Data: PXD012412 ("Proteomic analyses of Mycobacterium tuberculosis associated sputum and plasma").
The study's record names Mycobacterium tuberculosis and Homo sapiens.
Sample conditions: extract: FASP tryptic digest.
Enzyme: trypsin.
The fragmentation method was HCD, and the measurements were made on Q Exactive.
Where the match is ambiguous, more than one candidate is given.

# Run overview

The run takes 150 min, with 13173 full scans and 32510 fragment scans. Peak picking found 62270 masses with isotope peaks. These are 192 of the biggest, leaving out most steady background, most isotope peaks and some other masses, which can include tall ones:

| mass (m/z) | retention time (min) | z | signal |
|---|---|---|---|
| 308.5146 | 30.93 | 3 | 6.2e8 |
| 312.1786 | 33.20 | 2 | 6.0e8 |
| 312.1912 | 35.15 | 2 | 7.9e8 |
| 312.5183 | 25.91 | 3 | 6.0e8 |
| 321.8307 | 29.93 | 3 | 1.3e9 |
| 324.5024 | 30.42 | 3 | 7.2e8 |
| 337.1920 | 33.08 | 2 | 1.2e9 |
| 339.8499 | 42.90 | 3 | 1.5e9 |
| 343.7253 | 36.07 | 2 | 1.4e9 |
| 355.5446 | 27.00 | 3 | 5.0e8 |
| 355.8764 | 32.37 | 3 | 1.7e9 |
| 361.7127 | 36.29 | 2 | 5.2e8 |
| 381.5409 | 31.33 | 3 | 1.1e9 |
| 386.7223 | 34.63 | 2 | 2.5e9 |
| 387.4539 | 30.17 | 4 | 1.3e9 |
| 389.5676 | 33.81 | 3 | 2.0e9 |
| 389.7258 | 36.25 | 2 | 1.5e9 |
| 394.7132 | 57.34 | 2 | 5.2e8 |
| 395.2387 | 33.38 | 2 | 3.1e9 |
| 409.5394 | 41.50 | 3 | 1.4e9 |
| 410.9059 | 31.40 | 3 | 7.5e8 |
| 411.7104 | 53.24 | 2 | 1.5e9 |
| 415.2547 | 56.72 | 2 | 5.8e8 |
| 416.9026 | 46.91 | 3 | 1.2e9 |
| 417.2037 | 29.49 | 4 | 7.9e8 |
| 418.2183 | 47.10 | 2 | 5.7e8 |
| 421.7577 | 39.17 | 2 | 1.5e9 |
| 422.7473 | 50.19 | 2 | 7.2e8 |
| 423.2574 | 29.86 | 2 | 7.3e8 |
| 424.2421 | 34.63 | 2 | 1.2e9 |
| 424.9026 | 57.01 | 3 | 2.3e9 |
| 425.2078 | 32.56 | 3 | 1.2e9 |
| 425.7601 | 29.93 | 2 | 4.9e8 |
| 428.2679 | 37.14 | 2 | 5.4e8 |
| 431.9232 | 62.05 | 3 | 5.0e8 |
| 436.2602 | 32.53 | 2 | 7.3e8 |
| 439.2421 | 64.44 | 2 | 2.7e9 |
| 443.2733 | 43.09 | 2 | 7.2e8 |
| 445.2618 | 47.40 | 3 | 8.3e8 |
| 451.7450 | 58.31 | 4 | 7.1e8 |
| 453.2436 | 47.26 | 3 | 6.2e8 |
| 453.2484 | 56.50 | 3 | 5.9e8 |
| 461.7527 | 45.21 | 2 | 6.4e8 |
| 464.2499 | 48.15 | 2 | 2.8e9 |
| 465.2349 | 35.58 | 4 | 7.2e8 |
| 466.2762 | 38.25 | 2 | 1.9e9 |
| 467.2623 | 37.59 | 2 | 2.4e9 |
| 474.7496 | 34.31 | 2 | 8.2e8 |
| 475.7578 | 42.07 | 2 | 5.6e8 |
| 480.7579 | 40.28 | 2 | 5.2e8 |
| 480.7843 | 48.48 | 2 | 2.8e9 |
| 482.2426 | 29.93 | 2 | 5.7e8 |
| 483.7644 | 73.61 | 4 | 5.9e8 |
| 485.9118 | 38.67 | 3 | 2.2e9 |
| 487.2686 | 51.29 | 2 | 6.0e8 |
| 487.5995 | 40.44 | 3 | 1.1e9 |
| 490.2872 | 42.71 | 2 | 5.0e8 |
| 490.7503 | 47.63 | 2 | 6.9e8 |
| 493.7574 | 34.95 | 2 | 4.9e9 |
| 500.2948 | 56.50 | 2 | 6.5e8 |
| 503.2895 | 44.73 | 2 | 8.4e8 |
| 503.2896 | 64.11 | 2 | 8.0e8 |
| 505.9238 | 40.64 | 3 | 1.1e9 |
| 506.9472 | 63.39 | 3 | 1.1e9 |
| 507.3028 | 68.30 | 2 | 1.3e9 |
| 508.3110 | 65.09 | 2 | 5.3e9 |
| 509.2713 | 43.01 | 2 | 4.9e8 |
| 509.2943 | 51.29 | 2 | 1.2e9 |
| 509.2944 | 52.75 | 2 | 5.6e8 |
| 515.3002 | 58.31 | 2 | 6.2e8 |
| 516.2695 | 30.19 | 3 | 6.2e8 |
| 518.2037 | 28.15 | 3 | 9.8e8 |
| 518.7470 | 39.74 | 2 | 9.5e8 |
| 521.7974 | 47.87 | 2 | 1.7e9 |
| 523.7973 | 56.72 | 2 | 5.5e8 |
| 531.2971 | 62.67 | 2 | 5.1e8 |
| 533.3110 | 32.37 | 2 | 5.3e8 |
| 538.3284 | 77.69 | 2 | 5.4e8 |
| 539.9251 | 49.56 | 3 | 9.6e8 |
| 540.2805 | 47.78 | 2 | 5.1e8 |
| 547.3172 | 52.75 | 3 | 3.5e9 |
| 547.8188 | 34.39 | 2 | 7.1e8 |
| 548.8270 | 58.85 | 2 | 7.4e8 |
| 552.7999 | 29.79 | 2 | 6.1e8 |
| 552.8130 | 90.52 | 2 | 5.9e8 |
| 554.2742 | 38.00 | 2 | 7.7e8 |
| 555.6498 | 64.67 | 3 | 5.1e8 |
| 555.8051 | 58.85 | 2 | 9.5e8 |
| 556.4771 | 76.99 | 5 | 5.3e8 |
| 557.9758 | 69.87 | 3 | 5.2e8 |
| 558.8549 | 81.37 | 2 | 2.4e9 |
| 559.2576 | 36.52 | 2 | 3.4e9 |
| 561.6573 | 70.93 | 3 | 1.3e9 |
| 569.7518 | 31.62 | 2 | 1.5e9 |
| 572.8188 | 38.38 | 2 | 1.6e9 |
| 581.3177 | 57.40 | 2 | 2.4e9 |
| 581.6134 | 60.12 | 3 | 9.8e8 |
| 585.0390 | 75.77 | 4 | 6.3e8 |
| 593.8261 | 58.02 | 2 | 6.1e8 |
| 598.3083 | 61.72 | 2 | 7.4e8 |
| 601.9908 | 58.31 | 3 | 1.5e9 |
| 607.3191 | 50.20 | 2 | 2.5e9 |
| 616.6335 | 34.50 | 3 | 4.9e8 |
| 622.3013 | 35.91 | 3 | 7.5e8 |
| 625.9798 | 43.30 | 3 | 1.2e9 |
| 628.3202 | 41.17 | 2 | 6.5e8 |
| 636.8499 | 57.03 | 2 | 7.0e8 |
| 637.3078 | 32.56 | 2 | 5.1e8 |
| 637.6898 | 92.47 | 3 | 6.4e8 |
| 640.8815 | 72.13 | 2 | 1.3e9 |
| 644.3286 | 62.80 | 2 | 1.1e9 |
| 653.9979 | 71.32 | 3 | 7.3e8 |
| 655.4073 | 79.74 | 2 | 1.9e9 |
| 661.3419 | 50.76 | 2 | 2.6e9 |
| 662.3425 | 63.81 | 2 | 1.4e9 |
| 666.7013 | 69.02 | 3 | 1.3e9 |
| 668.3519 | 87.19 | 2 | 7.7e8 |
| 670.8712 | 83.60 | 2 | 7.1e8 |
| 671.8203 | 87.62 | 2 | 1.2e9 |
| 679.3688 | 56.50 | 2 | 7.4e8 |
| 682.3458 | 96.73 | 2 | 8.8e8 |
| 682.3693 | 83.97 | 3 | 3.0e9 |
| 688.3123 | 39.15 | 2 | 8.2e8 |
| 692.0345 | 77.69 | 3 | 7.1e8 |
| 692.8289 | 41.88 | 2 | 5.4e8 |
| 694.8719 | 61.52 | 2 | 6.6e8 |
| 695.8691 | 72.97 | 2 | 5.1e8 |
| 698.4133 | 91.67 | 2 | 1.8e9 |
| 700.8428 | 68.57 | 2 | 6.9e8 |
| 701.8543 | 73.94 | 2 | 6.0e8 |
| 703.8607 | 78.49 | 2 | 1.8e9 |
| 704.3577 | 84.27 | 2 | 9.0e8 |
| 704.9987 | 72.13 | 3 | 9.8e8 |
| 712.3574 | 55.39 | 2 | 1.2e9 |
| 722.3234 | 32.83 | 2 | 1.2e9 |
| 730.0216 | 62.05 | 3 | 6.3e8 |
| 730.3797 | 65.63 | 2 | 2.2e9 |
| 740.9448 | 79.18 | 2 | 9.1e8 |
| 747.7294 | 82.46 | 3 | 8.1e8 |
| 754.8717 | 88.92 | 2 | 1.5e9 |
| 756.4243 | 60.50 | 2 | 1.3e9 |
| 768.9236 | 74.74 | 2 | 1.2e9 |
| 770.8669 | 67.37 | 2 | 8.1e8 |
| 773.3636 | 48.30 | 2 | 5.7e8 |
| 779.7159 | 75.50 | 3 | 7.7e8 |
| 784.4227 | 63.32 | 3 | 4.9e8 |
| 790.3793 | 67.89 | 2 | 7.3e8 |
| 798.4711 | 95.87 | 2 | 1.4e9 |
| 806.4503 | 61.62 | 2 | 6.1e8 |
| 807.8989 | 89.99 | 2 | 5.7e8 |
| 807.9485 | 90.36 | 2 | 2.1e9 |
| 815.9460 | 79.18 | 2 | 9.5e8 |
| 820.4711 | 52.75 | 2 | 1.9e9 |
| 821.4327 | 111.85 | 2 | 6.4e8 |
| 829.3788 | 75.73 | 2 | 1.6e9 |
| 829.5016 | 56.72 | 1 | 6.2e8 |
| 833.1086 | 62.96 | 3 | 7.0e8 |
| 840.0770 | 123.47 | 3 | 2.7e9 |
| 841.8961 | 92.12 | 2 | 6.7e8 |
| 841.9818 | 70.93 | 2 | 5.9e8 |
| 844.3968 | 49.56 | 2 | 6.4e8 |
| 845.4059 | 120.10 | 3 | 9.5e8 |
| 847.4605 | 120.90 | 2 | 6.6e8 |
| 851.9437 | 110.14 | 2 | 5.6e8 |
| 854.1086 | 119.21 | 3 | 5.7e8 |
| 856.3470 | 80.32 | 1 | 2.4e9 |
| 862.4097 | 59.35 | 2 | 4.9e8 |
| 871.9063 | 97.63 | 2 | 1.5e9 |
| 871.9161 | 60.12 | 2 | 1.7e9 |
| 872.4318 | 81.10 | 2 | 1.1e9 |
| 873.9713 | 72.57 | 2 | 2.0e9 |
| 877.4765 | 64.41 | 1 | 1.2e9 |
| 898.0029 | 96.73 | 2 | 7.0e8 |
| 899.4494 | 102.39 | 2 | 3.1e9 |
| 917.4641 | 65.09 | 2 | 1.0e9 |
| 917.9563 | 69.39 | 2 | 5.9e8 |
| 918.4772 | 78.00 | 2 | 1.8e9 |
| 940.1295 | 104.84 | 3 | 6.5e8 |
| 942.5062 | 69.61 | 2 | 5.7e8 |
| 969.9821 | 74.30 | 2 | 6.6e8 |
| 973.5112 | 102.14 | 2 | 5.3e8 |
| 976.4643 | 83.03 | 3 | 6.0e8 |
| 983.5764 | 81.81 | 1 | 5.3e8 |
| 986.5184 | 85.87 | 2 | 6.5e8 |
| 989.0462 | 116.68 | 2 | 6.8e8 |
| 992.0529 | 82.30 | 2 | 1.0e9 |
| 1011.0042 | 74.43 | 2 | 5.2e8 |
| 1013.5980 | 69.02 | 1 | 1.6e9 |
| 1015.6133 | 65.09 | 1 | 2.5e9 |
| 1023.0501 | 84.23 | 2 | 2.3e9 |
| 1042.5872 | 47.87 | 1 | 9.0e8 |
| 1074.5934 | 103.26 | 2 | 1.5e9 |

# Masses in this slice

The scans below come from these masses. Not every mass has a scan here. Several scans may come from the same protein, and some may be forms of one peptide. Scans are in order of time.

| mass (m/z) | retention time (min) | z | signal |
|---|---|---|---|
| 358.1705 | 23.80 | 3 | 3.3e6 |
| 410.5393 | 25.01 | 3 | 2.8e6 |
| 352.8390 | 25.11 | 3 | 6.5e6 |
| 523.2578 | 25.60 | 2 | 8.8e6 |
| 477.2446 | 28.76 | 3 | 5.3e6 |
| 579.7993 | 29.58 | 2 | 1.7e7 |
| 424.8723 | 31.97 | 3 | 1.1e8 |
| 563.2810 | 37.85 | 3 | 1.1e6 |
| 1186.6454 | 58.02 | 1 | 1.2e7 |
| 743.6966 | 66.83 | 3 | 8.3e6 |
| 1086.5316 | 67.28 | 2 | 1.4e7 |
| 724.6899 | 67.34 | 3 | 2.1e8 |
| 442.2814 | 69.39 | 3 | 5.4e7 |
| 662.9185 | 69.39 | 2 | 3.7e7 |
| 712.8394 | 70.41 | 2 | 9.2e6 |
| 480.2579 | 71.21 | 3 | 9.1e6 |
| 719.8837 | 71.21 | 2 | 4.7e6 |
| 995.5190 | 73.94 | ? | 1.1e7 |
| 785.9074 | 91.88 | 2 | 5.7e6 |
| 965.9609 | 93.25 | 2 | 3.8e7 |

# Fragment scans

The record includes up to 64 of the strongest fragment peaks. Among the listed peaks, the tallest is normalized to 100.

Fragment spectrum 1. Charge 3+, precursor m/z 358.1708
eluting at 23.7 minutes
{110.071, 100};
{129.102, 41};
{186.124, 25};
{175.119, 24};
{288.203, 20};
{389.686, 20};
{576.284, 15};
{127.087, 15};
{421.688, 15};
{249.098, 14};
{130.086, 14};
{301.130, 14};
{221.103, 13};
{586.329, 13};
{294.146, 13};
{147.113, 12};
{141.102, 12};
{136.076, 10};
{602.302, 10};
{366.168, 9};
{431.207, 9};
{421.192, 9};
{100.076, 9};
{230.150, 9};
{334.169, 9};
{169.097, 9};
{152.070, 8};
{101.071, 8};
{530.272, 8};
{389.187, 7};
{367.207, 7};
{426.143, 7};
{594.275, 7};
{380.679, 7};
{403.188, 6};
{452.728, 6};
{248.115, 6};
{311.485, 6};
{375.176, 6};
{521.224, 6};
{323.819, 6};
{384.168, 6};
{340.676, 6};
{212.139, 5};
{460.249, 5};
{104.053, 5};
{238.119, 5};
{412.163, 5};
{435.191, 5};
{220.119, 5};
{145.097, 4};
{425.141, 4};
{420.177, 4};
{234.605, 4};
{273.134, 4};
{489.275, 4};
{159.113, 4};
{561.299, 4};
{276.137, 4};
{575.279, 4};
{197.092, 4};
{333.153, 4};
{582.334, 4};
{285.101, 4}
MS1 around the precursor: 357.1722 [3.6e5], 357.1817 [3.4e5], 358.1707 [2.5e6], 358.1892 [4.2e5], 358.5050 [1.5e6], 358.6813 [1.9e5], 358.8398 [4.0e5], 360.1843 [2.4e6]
Best hit: NVQHYHM(+15.99)K, very strong, 99%
Ions assigned: 147.113 = y1 | 294.146 = y2 | 431.207 = y3 | 594.275 = y4 | 366.168 = y5++ | 129.102 = y1-H2O | 130.086 = y1-NH3 | 230.150 = y2-CH4SO | 276.137 = y2-H2O | 367.207 = y3-CH4SO | 530.272 = y4-CH4SO | 334.169 = y5-CH4SO++ | 421.688 = y6-NH3++ | 197.092 = b2-NH3 | 186.124 = a2 | 101.071 = Imm-Q | 104.053 = Imm-M | 110.071 = Imm-H | 136.076 = Imm-Y

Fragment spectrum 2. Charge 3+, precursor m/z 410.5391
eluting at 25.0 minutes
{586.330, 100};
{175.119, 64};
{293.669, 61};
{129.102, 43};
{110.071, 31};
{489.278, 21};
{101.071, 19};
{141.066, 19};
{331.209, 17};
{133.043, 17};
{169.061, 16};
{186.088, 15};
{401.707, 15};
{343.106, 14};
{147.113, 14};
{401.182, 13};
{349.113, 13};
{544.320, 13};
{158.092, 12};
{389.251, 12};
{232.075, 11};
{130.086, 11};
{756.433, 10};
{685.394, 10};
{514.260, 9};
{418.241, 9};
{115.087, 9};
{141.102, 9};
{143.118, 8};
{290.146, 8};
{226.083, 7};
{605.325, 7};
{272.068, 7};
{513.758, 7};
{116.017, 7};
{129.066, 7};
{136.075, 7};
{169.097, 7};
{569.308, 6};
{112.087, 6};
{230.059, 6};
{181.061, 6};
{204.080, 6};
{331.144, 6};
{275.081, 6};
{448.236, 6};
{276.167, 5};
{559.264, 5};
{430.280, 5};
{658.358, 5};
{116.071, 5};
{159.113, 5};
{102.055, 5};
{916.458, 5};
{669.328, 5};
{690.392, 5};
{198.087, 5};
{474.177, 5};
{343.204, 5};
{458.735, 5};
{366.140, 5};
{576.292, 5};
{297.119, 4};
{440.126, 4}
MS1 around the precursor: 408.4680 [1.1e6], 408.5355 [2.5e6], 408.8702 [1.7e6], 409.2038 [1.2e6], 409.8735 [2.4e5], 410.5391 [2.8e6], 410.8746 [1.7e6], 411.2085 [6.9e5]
Best hit: ANQC(+57.02)AVPAKDR, very strong, 99%
Ions assigned: 175.119 = y1 | 290.146 = y2 | 418.241 = y3 | 489.278 = y4 | 586.330 = y5 | 293.669 = y5++ | 685.394 = y6 | 343.204 = y6++ | 756.433 = y7 | 916.458 = y8 | 458.735 = y8++ | 186.088 = b2 | 474.177 = b4 | 569.308 = y5-NH3 | 513.758 = y9-H2O++ | 514.260 = y9-NH3++ | 169.061 = b2-NH3 | 297.119 = b3-NH3 | 158.092 = a2 | 141.102 = internal-PA-CO | 169.097 = internal-PA | 204.080 = internal-C(+57.02)A-CO | 232.075 = internal-C(+57.02)A | 331.144 = internal-C(+57.02)AV | 101.071 = Imm-Q | 112.087 = Imm-R-NH3 | 133.043 = Imm-C(cam)

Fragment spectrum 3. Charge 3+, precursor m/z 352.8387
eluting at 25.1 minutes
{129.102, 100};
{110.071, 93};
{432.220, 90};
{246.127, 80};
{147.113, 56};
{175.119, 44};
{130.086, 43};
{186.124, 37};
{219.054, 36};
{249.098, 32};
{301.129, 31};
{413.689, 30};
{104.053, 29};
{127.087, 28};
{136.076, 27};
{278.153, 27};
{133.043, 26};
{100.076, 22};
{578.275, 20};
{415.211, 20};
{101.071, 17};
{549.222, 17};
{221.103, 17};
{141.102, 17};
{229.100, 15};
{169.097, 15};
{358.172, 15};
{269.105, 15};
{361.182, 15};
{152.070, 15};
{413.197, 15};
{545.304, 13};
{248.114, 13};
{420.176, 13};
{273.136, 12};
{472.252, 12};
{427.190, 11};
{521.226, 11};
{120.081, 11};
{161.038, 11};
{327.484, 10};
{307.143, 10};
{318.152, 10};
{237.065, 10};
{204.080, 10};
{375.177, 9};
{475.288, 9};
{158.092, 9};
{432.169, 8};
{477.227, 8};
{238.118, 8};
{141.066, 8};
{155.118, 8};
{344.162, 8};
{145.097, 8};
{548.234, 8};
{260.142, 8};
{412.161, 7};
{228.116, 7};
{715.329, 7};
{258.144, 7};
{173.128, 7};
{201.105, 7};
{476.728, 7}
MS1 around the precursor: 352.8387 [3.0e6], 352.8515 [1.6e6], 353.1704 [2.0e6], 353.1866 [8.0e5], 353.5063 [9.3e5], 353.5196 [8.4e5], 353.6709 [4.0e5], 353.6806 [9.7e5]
Against scan 1, this peptide measures about 16.00 Da lighter. Shared peaks include that scan's y1. Moved by the same mass, divided by the ion's charge: scan 1's y2 to 278.153, y3 to 415.211, y4 to 578.275, y5++ to 358.172.
Best hit: NVQHYHMK, very strong, 99%
Ions assigned: 147.113 = y1 | 278.153 = y2 | 415.211 = y3 | 578.275 = y4 | 715.329 = y5 | 358.172 = y5++ | 129.102 = y1-H2O | 130.086 = y1-NH3 | 260.142 = y2-H2O | 413.689 = y6-NH3++ | 186.124 = a2 | 432.169 = internal-YHM | 101.071 = Imm-Q | 104.053 = Imm-M | 110.071 = Imm-H | 136.076 = Imm-Y

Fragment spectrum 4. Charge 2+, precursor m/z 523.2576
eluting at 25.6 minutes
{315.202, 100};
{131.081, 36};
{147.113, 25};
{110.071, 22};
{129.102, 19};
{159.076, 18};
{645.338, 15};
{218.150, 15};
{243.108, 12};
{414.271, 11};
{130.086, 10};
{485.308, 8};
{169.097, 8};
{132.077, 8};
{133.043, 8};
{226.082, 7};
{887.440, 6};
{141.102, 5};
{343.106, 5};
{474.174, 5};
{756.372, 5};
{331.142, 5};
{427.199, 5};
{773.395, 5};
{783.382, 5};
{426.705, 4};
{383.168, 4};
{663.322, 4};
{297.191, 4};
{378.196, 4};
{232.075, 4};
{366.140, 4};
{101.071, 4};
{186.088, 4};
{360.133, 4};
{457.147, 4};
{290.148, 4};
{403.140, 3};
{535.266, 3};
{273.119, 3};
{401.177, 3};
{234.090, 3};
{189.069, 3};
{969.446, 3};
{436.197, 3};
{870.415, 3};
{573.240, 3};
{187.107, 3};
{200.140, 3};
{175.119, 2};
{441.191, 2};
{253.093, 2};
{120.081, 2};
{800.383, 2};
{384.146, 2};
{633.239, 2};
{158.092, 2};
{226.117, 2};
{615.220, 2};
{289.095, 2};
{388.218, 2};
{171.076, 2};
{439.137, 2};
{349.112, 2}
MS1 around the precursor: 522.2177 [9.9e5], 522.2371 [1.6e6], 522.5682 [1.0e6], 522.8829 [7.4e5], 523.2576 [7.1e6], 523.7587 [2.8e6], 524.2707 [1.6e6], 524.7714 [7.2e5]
Best hit: SANQC(+57.02)AVPAK, very strong, 99%
Ions assigned: 147.113 = y1 | 218.150 = y2 | 315.202 = y3 | 414.271 = y4 | 485.308 = y5 | 645.338 = y6 | 773.395 = y7 | 887.440 = y8 | 159.076 = b2 | 273.119 = b3 | 401.177 = b4 | 129.102 = y1-H2O | 130.086 = y1-NH3 | 200.140 = y2-H2O | 297.191 = y3-H2O | 756.372 = y7-NH3 | 870.415 = y8-NH3 | 383.168 = b4-H2O | 384.146 = b4-NH3 | 615.220 = b6-NH3 | 131.081 = a2 | 141.102 = internal-PA-CO | 158.092 = internal-AN-CO | 169.097 = internal-PA | 186.088 = internal-AN | 232.075 = internal-C(+57.02)A | 243.108 = internal-NQ | 289.095 = internal-QC(+57.02) | 331.142 = internal-C(+57.02)AV | 360.133 = internal-QC(+57.02)A | 403.140 = internal-NQC(+57.02) | 474.174 = internal-ANQC(+57.02) | 101.071 = Imm-Q | 133.043 = Imm-C(cam)

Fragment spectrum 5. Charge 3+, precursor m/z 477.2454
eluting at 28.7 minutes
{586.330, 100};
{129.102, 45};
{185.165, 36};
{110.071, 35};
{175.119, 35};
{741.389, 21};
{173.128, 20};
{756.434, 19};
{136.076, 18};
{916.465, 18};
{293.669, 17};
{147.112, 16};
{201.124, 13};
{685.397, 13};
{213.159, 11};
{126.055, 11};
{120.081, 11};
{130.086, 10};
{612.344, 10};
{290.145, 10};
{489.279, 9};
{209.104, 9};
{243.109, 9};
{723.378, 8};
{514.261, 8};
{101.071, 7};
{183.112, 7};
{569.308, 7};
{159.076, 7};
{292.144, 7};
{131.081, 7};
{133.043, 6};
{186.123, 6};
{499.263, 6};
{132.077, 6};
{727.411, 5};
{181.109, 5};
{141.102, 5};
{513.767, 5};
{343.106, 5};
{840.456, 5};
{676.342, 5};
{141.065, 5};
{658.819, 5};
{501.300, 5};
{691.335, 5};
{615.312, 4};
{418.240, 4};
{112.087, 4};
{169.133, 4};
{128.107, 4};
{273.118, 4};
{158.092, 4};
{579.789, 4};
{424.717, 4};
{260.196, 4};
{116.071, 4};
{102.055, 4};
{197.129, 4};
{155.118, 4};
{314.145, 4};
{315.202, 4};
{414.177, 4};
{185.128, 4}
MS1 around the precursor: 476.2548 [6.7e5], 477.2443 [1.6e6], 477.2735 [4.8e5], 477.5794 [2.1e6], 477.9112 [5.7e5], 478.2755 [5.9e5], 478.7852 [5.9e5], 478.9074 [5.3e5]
Against scan 2, this peptide measures about 200.12 Da heavier. The peaks in common include that scan's y2, y3, y4, y5, y5++, y6, y7 and y8.
Best hit: LSANQC(+57.02)AVPAKDR, very strong, 99%
Ions assigned: 175.119 = y1 | 290.145 = y2 | 418.240 = y3 | 489.279 = y4 | 586.330 = y5 | 293.669 = y5++ | 685.397 = y6 | 756.434 = y7 | 916.465 = y8 | 579.789 = y10++ | 658.819 = y12++ | 201.124 = b2 | 514.261 = b5 | 158.092 = y1-NH3 | 273.118 = y2-NH3 | 569.308 = y5-NH3 | 183.112 = b2-H2O | 173.128 = a2 | 131.081 = internal-SA-CO | 141.065 = internal-SA-H2O | 159.076 = internal-SA | 169.133 = internal-VP-CO | 197.129 = internal-VP | 243.109 = internal-NQ | 314.145 = internal-ANQ | 101.071 = Imm-Q | 112.087 = Imm-R-NH3 | 133.043 = Imm-C(cam)

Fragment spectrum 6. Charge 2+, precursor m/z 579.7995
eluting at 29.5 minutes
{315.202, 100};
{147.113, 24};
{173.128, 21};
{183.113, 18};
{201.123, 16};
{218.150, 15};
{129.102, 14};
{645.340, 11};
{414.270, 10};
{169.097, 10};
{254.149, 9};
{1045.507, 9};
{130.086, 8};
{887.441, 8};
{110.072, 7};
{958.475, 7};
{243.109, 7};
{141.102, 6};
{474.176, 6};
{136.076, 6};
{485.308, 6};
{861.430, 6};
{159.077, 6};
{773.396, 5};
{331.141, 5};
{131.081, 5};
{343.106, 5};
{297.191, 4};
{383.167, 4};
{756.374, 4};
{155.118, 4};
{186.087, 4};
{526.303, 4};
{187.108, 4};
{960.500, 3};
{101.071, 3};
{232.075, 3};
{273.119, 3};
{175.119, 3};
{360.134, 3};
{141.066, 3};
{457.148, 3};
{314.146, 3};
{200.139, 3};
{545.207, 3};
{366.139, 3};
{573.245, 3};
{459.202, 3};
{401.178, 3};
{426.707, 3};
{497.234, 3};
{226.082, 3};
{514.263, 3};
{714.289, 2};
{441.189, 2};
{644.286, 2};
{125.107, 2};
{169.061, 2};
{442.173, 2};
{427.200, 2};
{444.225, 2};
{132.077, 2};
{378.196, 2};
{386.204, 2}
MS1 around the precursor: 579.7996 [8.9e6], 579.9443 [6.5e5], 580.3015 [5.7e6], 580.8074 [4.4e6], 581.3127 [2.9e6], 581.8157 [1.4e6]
Relative to scan 4, this peptide measures about 113.08 Da heavier. Recurring here: that scan's y1, y2, y3, y4, y5, y6, y7 and y8. Shifted by that mass: scan 4's b3 to 386.204 (b4 here), b4 to 514.263 (b5 here).
Best hit: LSANQC(+57.02)AVPAK, very strong, 99%
Ions assigned: 147.113 = y1 | 218.150 = y2 | 315.202 = y3 | 414.270 = y4 | 485.308 = y5 | 645.340 = y6 | 773.396 = y7 | 887.441 = y8 | 444.225 = y8++ | 958.475 = y9 | 1045.507 = y10 | 201.123 = b2 | 386.204 = b4 | 514.263 = b5 | 129.102 = y1-H2O | 130.086 = y1-NH3 | 200.139 = y2-H2O | 297.191 = y3-H2O | 756.374 = y7-NH3 | 183.113 = b2-H2O | 254.149 = b3-H2O | 497.234 = b5-NH3 | 173.128 = a2 | 131.081 = internal-SA-CO | 141.066 = internal-SA-H2O | 141.102 = internal-PA-CO | 159.077 = internal-SA | 169.097 = internal-PA | 186.087 = internal-AN | 232.075 = internal-C(+57.02)A | 243.109 = internal-NQ | 273.119 = internal-SAN | 314.146 = internal-ANQ | 331.141 = internal-C(+57.02)AV | 360.134 = internal-QC(+57.02)A | 401.178 = internal-SANQ | 459.202 = internal-QC(+57.02)AV | 474.176 = internal-ANQC(+57.02) | 101.071 = Imm-Q

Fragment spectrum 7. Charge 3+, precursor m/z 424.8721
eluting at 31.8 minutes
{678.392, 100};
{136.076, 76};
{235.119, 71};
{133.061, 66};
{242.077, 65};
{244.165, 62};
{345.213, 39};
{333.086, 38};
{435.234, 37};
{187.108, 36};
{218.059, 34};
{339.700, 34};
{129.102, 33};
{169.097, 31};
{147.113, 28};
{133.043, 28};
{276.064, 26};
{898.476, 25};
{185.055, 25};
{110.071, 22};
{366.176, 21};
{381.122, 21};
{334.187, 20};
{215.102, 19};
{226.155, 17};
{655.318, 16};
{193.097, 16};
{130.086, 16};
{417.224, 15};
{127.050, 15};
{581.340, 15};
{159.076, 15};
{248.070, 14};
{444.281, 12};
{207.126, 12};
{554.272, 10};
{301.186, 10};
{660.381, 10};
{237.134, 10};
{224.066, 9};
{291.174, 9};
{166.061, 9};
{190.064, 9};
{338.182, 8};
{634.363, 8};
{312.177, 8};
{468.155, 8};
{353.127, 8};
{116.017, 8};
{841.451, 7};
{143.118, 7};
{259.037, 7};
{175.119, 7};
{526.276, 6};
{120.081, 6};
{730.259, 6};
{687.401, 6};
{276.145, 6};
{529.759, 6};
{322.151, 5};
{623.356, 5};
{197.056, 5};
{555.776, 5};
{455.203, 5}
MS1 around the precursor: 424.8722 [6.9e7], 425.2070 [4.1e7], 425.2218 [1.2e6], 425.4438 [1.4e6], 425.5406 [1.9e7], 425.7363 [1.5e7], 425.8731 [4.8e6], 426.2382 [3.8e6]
Best hit: VDC(+57.02)GYPHVTPK, very strong, 99%
Ions assigned: 147.113 = y1 | 244.165 = y2 | 345.213 = y3 | 444.281 = y4 | 581.340 = y5 | 291.174 = y5++ | 678.392 = y6 | 339.700 = y6++ | 841.451 = y7 | 898.476 = y8 | 529.759 = y9++ | 215.102 = b2 | 129.102 = y1-H2O | 130.086 = y1-NH3 | 226.155 = y2-H2O | 660.381 = y6-H2O | 187.108 = a2 | 333.086 = internal-DC(+57.02)G | 334.187 = internal-PHV | 338.182 = internal-HVT | 381.122 = internal-C(+57.02)GY | 435.234 = internal-PHVT | 455.203 = internal-GYPH | 110.071 = Imm-H | 133.043 = Imm-C(cam) | 136.076 = Imm-Y

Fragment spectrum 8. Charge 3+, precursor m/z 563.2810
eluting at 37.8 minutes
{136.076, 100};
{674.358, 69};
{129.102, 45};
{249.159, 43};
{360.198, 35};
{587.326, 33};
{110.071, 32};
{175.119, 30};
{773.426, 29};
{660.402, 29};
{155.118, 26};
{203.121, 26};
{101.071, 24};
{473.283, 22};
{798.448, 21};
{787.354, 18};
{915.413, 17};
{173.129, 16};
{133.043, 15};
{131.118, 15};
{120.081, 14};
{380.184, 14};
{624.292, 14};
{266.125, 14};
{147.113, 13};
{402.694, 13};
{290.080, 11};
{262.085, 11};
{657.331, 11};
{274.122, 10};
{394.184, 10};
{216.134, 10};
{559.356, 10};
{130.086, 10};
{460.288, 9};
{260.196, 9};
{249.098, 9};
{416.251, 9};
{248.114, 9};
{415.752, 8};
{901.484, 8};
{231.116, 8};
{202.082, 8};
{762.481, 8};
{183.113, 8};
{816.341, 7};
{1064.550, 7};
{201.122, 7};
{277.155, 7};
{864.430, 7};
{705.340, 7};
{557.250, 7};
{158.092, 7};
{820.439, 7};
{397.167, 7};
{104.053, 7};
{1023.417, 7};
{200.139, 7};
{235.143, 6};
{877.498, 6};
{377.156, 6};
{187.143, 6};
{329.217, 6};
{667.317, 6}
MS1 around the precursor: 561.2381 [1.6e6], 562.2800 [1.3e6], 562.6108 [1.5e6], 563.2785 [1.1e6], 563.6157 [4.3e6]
Best hit: VMQHQYQVSNLGQR, very strong, 99%
Ions assigned: 175.119 = y1 | 360.198 = y3 | 473.283 = y4 | 587.326 = y5 | 674.358 = y6 | 773.426 = y7 | 901.484 = y8 | 1064.550 = y9 | 231.116 = b2 | 624.292 = b5 | 787.354 = b6 | 394.184 = b6++ | 915.413 = b7 | 158.092 = y1-NH3 | 657.331 = y6-NH3 | 203.121 = a2 | 202.082 = internal-SN | 266.125 = internal-QH | 397.167 = internal-MQH | 557.250 = internal-QHQY | 101.071 = Imm-Q | 104.053 = Imm-M | 110.071 = Imm-H | 136.076 = Imm-Y

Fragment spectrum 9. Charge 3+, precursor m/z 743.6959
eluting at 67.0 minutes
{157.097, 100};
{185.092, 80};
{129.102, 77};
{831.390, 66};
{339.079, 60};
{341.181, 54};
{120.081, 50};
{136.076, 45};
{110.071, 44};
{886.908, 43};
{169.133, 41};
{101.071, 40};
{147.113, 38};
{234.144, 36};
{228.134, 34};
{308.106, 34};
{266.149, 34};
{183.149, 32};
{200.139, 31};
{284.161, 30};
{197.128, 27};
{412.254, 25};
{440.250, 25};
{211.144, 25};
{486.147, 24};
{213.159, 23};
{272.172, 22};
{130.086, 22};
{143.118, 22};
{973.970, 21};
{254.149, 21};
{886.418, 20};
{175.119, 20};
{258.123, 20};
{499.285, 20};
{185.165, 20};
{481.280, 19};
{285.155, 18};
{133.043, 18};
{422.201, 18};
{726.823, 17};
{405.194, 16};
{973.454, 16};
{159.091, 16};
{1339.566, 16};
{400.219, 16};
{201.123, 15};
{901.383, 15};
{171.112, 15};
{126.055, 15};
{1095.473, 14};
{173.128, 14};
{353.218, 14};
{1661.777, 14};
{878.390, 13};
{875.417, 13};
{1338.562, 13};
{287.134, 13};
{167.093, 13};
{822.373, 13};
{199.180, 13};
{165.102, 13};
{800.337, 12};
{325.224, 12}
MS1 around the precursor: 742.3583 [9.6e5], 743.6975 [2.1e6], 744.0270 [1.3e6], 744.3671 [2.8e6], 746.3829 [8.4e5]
Best hit: SPVGVQPILNEH(+57.02)TFC(+57.02)AGMSK, strong, 90%
Ions assigned: 147.113 = y1 | 234.144 = y2 | 422.201 = y4 | 800.337 = y7 | 901.383 = y8 | 1095.473 = y9 | 1338.562 = y11 | 1661.777 = y14 | 831.390 = y14++ | 185.092 = b2 | 284.161 = b3 | 341.181 = b4 | 440.250 = b5 | 129.102 = y1-H2O | 130.086 = y1-NH3 | 886.418 = y15-H2O++ | 886.908 = y15-NH3++ | 266.149 = b3-H2O | 157.097 = a2 | 412.254 = a5 | 169.133 = internal-PV-CO | 183.149 = internal-PI-CO | 197.128 = internal-PV | 200.139 = internal-VQ-CO | 211.144 = internal-PI | 228.134 = internal-VQ | 254.149 = internal-PVG | 285.155 = internal-GVQ | 308.106 = internal-FC(+57.02) | 353.218 = internal-PVGV | 481.280 = internal-PVGVQ | 101.071 = Imm-Q | 110.071 = Imm-H | 120.081 = Imm-F | 133.043 = Imm-C(cam) | 1339.566 = y11 isotope

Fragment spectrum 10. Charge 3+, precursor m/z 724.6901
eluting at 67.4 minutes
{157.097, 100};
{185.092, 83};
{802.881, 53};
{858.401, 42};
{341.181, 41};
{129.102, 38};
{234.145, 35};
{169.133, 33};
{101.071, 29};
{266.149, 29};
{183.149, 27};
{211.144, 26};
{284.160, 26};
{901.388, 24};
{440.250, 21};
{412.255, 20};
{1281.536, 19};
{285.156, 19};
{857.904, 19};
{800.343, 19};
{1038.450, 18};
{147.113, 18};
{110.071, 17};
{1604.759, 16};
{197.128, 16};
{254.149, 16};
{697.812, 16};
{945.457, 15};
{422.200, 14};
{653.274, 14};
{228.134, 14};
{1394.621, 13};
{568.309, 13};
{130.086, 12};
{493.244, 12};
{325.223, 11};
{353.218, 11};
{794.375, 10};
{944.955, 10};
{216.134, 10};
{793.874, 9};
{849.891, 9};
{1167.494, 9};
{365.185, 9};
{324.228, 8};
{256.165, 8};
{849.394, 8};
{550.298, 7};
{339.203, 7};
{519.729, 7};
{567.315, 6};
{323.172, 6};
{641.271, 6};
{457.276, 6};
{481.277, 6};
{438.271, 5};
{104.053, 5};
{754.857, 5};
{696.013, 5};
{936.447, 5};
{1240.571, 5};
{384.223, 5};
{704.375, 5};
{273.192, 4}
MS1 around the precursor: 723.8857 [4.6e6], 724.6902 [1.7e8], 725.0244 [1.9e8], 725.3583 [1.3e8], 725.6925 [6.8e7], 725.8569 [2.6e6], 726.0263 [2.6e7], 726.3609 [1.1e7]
Compared with scan 9, the neutral mass is about 57.02 Da lighter. The peaks in common include scan 9's b2, b3, b4, b5, y1, y2, y7 and y8. Shifted by that mass, divided by the ion's charge: that scan's y4 to 365.185 (y3 here), y9 to 1038.450, y11 to 1281.536, y14 to 1604.759, y14++ to 802.881.
Best hit: SPVGVQPILNEHTFC(+57.02)AGMSK, very strong, 99%
Ions assigned: 147.113 = y1 | 234.145 = y2 | 365.185 = y3 | 493.244 = y5 | 653.274 = y6 | 800.343 = y7 | 901.388 = y8 | 1038.450 = y9 | 519.729 = y9++ | 1167.494 = y10 | 1281.536 = y11 | 641.271 = y11++ | 1394.621 = y12 | 697.812 = y12++ | 1604.759 = y14 | 802.881 = y14++ | 944.955 = y17++ | 185.092 = b2 | 284.160 = b3 | 341.181 = b4 | 440.250 = b5 | 568.309 = b6 | 129.102 = y1-H2O | 130.086 = y1-NH3 | 216.134 = y2-H2O | 793.874 = y14-H2O++ | 794.375 = y14-NH3++ | 857.904 = y15-H2O++ | 858.401 = y15-NH3++ | 936.447 = y17-NH3++ | 266.149 = b3-H2O | 323.172 = b4-H2O | 550.298 = b6-H2O | 157.097 = a2 | 256.165 = a3 | 412.255 = a5 | 169.133 = internal-PV-CO | 183.149 = internal-PI-CO | 197.128 = internal-PV | 211.144 = internal-PI | 228.134 = internal-VQ | 254.149 = internal-PVG | 285.156 = internal-GVQ | 324.228 = internal-PIL | 339.203 = internal-QPI | 353.218 = internal-PVGV | 384.223 = internal-VGVQ | 438.271 = internal-VQPI | 481.277 = internal-PVGVQ | 567.315 = internal-PILNE | 704.375 = internal-PILNEH | 101.071 = Imm-Q | 104.053 = Imm-M | 110.071 = Imm-H | 945.457 = y17++ isotope

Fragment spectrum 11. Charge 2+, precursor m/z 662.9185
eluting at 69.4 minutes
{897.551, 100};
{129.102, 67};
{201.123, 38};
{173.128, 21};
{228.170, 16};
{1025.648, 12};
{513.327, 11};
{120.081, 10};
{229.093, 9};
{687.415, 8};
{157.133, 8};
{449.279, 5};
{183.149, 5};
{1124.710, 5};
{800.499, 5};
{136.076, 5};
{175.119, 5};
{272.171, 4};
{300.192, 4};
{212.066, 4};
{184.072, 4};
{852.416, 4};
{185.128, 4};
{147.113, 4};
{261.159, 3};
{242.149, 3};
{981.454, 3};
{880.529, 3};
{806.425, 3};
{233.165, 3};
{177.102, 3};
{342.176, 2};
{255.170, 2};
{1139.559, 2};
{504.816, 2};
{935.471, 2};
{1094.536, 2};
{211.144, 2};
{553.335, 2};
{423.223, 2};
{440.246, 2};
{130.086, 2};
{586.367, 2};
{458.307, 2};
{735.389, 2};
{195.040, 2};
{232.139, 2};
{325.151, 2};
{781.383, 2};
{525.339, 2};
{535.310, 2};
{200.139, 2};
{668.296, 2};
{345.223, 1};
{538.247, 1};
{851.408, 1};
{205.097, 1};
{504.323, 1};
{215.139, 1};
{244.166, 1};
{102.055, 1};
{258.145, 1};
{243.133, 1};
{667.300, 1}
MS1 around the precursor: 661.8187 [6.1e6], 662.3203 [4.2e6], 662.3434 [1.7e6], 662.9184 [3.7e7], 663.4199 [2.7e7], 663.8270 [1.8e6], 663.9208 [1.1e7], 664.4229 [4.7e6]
Best hit: SLVKPITQLLGR, very strong, 99%
Ions assigned: 175.119 = y1 | 232.139 = y2 | 345.223 = y3 | 458.307 = y4 | 586.367 = y5 | 687.415 = y6 | 800.499 = y7 | 897.551 = y8 | 449.279 = y8++ | 1025.648 = y9 | 513.327 = y9++ | 1124.710 = y10 | 201.123 = b2 | 300.192 = b3 | 525.339 = b5 | 880.529 = y8-NH3 | 504.323 = y9-H2O++ | 504.816 = y9-NH3++ | 173.128 = a2 | 183.149 = internal-PI-CO | 211.144 = internal-PI | 215.139 = internal-IT | 228.170 = internal-VK | 440.246 = internal-PITQ | 553.335 = internal-PITQL
Another precursor seems to contribute: ALGFEAAESSLTK (2+), giving 147.113 = y1 | 185.128 = b2 | 242.149 = b3 | 535.310 = y5 | 735.389 = y7 | 806.425 = y8 | 935.471 = y9 | 1139.559 = y11

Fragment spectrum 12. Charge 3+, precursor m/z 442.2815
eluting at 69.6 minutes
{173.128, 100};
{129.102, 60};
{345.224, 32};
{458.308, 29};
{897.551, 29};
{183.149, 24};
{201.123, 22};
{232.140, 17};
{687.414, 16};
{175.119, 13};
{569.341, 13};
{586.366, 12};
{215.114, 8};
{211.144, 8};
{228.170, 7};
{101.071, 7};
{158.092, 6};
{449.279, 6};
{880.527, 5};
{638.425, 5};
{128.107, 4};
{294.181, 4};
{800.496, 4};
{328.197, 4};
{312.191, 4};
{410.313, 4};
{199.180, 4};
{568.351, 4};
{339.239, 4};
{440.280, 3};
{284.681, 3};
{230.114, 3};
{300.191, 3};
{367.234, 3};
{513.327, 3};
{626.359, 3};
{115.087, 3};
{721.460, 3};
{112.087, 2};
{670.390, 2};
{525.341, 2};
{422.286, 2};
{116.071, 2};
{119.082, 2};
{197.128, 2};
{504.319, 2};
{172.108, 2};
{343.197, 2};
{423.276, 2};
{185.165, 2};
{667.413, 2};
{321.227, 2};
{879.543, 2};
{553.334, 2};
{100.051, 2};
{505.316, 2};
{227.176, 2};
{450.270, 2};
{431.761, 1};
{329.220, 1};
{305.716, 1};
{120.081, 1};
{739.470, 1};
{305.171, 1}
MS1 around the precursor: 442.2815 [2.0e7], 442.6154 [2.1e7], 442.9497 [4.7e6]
Same neutral mass as scan 11, at another charge and at about the same time. The peaks in common include scan 11's y3, y4, y5, y6, y7, y8, y8++ and y9++.
Best hit: SLVKPITQLLGR, very strong, 99%
Ions assigned: 175.119 = y1 | 232.140 = y2 | 345.224 = y3 | 458.308 = y4 | 586.366 = y5 | 687.414 = y6 | 800.496 = y7 | 897.551 = y8 | 449.279 = y8++ | 513.327 = y9++ | 201.123 = b2 | 300.191 = b3 | 525.341 = b5 | 638.425 = b6 | 739.470 = b7 | 158.092 = y1-NH3 | 215.114 = y2-NH3 | 328.197 = y3-NH3 | 569.341 = y5-NH3 | 670.390 = y6-NH3 | 879.543 = y8-H2O | 880.527 = y8-NH3 | 504.319 = y9-H2O++ | 721.460 = b7-H2O | 173.128 = a2 | 183.149 = internal-PI-CO | 199.180 = internal-LL-CO | 211.144 = internal-PI | 227.176 = internal-LL | 228.170 = internal-VK | 230.114 = internal-TQ | 294.181 = internal-PIT-H2O | 312.191 = internal-PIT | 339.239 = internal-KPI | 343.197 = internal-ITQ | 553.334 = internal-PITQL | 101.071 = Imm-Q | 112.087 = Imm-R-NH3

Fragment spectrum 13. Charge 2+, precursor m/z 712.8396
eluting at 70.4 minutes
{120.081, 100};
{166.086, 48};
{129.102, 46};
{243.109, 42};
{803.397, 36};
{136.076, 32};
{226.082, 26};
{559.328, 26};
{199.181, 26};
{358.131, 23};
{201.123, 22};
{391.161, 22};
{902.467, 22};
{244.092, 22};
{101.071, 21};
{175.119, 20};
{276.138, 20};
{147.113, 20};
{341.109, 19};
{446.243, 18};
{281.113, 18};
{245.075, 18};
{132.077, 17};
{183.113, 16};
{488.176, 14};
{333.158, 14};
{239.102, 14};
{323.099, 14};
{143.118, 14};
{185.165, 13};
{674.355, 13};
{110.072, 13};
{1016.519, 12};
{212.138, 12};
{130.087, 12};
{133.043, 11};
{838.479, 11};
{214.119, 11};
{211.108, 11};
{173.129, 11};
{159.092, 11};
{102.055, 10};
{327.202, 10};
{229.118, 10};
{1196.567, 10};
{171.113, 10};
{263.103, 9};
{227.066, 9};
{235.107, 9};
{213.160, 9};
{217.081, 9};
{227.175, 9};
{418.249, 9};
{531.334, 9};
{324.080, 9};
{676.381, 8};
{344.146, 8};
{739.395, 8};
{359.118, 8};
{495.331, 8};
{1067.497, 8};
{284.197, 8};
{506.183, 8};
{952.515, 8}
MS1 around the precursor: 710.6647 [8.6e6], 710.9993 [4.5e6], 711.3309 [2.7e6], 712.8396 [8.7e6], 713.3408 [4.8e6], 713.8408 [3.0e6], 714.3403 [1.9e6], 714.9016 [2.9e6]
Best hit: M(+15.99)KGLIDEVNQDF, very strong, 99%
Ions assigned: 166.086 = y1 | 281.113 = y2 | 276.138 = b2 | 333.158 = b3 | 446.243 = b4 | 559.328 = b5 | 674.355 = b6 | 803.397 = b7 | 902.467 = b8 | 263.103 = y2-H2O | 391.161 = y3-H2O | 506.183 = y4-NH3 | 212.138 = b2-CH4SO | 495.331 = b5-CH4SO | 739.395 = b7-CH4SO | 952.515 = b9-CH4SO | 418.249 = a4 | 531.334 = a5 | 284.197 = internal-GLI | 344.146 = internal-DEV | 101.071 = Imm-Q | 102.055 = Imm-E | 120.081 = Imm-F

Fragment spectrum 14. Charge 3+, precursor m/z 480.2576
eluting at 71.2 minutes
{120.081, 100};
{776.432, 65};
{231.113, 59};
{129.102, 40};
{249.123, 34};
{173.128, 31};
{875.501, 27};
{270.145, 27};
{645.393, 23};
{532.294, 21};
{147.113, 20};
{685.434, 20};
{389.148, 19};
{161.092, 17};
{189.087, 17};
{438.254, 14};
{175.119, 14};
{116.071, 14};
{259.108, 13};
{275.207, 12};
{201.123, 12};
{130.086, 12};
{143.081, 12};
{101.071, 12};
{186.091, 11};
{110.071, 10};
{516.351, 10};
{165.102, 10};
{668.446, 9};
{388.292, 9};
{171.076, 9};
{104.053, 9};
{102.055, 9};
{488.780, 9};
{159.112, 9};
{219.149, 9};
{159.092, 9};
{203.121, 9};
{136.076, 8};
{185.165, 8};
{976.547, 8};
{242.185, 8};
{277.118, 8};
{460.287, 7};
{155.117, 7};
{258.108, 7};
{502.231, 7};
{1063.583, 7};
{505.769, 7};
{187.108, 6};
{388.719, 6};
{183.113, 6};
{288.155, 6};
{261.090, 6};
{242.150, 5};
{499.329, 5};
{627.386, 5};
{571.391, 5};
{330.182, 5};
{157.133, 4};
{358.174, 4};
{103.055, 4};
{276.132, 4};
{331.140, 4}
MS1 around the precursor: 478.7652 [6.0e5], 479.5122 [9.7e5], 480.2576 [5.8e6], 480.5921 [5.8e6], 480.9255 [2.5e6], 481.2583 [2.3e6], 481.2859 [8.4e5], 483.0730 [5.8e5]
Best hit: EFVSTVMEQLKK, very strong, 99%
Ions assigned: 147.113 = y1 | 275.207 = y2 | 388.292 = y3 | 516.351 = y4 | 645.393 = y5 | 776.432 = y6 | 388.719 = y6++ | 875.501 = y7 | 438.254 = y7++ | 976.547 = y8 | 488.780 = y8++ | 1063.583 = y9 | 532.294 = y9++ | 277.118 = b2 | 129.102 = y1-H2O | 130.086 = y1-NH3 | 627.386 = y5-H2O | 259.108 = b2-H2O | 358.174 = b3-H2O | 102.055 = a1 | 249.123 = a2 | 159.112 = internal-VS-CO | 161.092 = internal-ST-CO | 171.076 = internal-ST-H2O | 173.128 = internal-TV-CO | 183.113 = internal-TV-H2O | 187.108 = internal-VS | 189.087 = internal-ST | 201.123 = internal-TV | 242.150 = internal-QL | 242.185 = internal-LK | 258.108 = internal-EQ | 261.090 = internal-ME | 270.145 = internal-VST-H2O | 288.155 = internal-VST | 389.148 = internal-MEQ | 502.231 = internal-MEQL | 101.071 = Imm-Q | 104.053 = Imm-M | 120.081 = Imm-F

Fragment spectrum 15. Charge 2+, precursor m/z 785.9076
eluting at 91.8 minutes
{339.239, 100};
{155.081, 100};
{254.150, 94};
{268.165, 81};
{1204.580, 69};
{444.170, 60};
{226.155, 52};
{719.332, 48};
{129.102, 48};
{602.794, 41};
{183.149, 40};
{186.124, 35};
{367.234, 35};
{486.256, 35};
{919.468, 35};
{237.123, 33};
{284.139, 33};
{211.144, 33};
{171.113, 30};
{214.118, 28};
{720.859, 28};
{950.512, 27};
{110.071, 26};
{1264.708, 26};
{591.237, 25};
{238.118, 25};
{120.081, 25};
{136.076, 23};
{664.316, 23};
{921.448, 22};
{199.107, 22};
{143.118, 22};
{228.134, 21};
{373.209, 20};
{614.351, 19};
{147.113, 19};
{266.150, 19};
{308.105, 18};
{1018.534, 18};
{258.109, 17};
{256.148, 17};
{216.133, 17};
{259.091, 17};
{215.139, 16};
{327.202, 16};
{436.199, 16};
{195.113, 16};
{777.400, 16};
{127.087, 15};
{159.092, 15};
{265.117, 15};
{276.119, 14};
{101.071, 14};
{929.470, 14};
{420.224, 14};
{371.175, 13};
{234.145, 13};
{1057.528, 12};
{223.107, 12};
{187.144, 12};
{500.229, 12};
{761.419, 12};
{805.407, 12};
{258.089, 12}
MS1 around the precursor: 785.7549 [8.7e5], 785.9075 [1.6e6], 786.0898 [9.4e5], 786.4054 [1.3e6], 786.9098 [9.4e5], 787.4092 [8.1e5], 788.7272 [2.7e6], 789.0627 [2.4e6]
Best hit: IPGVPWC(+57.02)FKPLQE, very strong, 99%
Ions assigned: 276.119 = y2 | 486.256 = y4 | 614.351 = y5 | 761.419 = y6 | 921.448 = y7 | 1204.580 = y9 | 602.794 = y9++ | 211.144 = b2 | 268.165 = b3 | 367.234 = b4 | 258.109 = y2-H2O | 259.091 = y2-NH3 | 720.859 = y12-NH3++ | 183.149 = a2 | 339.239 = a4 | 777.400 = parent-NH3++ | 254.150 = internal-PGV | 436.199 = internal-C(+57.02)FK | 444.170 = internal-PWC(+57.02) | 591.237 = internal-PWC(+57.02)F | 719.332 = internal-PWC(+57.02)FK | 101.071 = Imm-Q | 120.081 = Imm-F | 159.092 = Imm-W

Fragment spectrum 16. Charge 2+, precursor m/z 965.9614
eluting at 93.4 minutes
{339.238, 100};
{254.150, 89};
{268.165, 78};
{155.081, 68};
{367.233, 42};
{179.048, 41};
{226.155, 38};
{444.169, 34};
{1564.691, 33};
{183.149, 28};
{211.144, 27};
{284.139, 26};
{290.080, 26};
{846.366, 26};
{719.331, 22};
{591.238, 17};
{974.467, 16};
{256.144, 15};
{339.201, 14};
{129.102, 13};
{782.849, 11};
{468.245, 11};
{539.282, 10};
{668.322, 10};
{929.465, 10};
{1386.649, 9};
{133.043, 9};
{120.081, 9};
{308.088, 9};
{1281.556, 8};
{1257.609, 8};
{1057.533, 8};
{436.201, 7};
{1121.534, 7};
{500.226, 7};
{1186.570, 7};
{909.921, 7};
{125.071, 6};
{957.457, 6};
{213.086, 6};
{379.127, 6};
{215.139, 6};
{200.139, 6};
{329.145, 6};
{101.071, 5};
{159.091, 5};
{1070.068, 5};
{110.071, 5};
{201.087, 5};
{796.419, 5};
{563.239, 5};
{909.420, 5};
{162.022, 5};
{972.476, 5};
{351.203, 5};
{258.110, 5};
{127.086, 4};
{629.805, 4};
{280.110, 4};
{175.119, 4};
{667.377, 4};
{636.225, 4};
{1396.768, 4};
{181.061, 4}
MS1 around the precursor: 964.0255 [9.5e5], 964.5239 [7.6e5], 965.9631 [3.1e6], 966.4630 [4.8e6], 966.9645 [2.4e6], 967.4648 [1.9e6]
Compared with scan 15, this peptide measures about 360.11 Da heavier. Shared peaks include that scan's b2, b3 and b4. Shifted by that mass: that scan's y2 to 636.225 (y5 here), y4 to 846.366 (y7 here), y5 to 974.467 (y8 here), y6 to 1121.534 (y9 here), y7 to 1281.556 (y10 here).
Best hit: IPGVPWC(+57.02)FKPLQEAEC(+57.02), very strong, 99%
Ions assigned: 179.048 = y1 | 308.088 = y2 | 379.127 = y3 | 636.225 = y5 | 846.366 = y7 | 974.467 = y8 | 1121.534 = y9 | 1281.556 = y10 | 1564.691 = y12 | 782.849 = y12++ | 909.420 = y15++ | 211.144 = b2 | 268.165 = b3 | 367.233 = b4 | 957.457 = b8 | 290.080 = y2-H2O | 183.149 = a2 | 339.238 = a4 | 929.465 = a8 | 254.150 = internal-PGV | 329.145 = internal-QEA | 339.201 = internal-PLQ | 351.203 = internal-PGVP | 436.201 = internal-C(+57.02)FK | 444.169 = internal-PWC(+57.02) | 468.245 = internal-PLQE | 539.282 = internal-PLQEA | 591.238 = internal-PWC(+57.02)F | 668.322 = internal-PLQEAE | 719.331 = internal-PWC(+57.02)FK | 101.071 = Imm-Q | 120.081 = Imm-F | 133.043 = Imm-C(cam) | 159.091 = Imm-W | 909.921 = y15++ isotope

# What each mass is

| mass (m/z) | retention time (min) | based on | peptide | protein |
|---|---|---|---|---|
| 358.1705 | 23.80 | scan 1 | NVQHYHM(+15.99)K | PGLYRP1 |
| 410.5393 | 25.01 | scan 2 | ANQC(+57.02)AVPAKDR | TFF3 |
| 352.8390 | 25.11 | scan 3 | NVQHYHMK | PGLYRP1 |
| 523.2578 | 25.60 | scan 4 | SANQC(+57.02)AVPAK | TFF3 |
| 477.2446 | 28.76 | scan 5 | LSANQC(+57.02)AVPAKDR | TFF3 |
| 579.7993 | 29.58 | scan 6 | LSANQC(+57.02)AVPAK | TFF3 |
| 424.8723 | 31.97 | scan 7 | VDC(+57.02)GYPHVTPK | TFF3 |
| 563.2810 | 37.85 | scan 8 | VMQHQYQVSNLGQR | ITGAM |
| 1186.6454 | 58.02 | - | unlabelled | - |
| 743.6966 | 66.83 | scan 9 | SPVGVQPILNEH(+57.02)TFC(+57.02)AGMSK | HP |
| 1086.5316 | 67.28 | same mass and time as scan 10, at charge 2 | SPVGVQPILNEHTFC(+57.02)AGMSK | HP |
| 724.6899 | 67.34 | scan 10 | SPVGVQPILNEHTFC(+57.02)AGMSK | HP |
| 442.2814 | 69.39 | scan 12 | SLVKPITQLLGR | ITGAM |
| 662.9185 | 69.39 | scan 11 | SLVKPITQLLGR | ITGAM |
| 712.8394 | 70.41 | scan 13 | M(+15.99)KGLIDEVNQDF | FGA |
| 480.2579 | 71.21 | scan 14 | EFVSTVMEQLKK | ITGAM |
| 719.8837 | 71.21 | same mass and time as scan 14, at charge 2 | EFVSTVMEQLKK | ITGAM |
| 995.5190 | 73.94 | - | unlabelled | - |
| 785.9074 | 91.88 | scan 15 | IPGVPWC(+57.02)FKPLQE | TFF3 |
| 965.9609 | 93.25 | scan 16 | IPGVPWC(+57.02)FKPLQEAEC(+57.02) | TFF3 |

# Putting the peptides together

- Scans 2, 4, 5, 6, 7, 15 and 16: 7 peptides of Trefoil factor 3 (TFF3, Q07654). These scans cover residues 27-50 and 63-78 of its 80 residues.
- Scans 8, 11, 12 and 14: 3 peptides of Integrin alpha-M (ITGAM, P11215). These scans cover residues 171-182, 213-224 and 950-963 of its 1152 residues.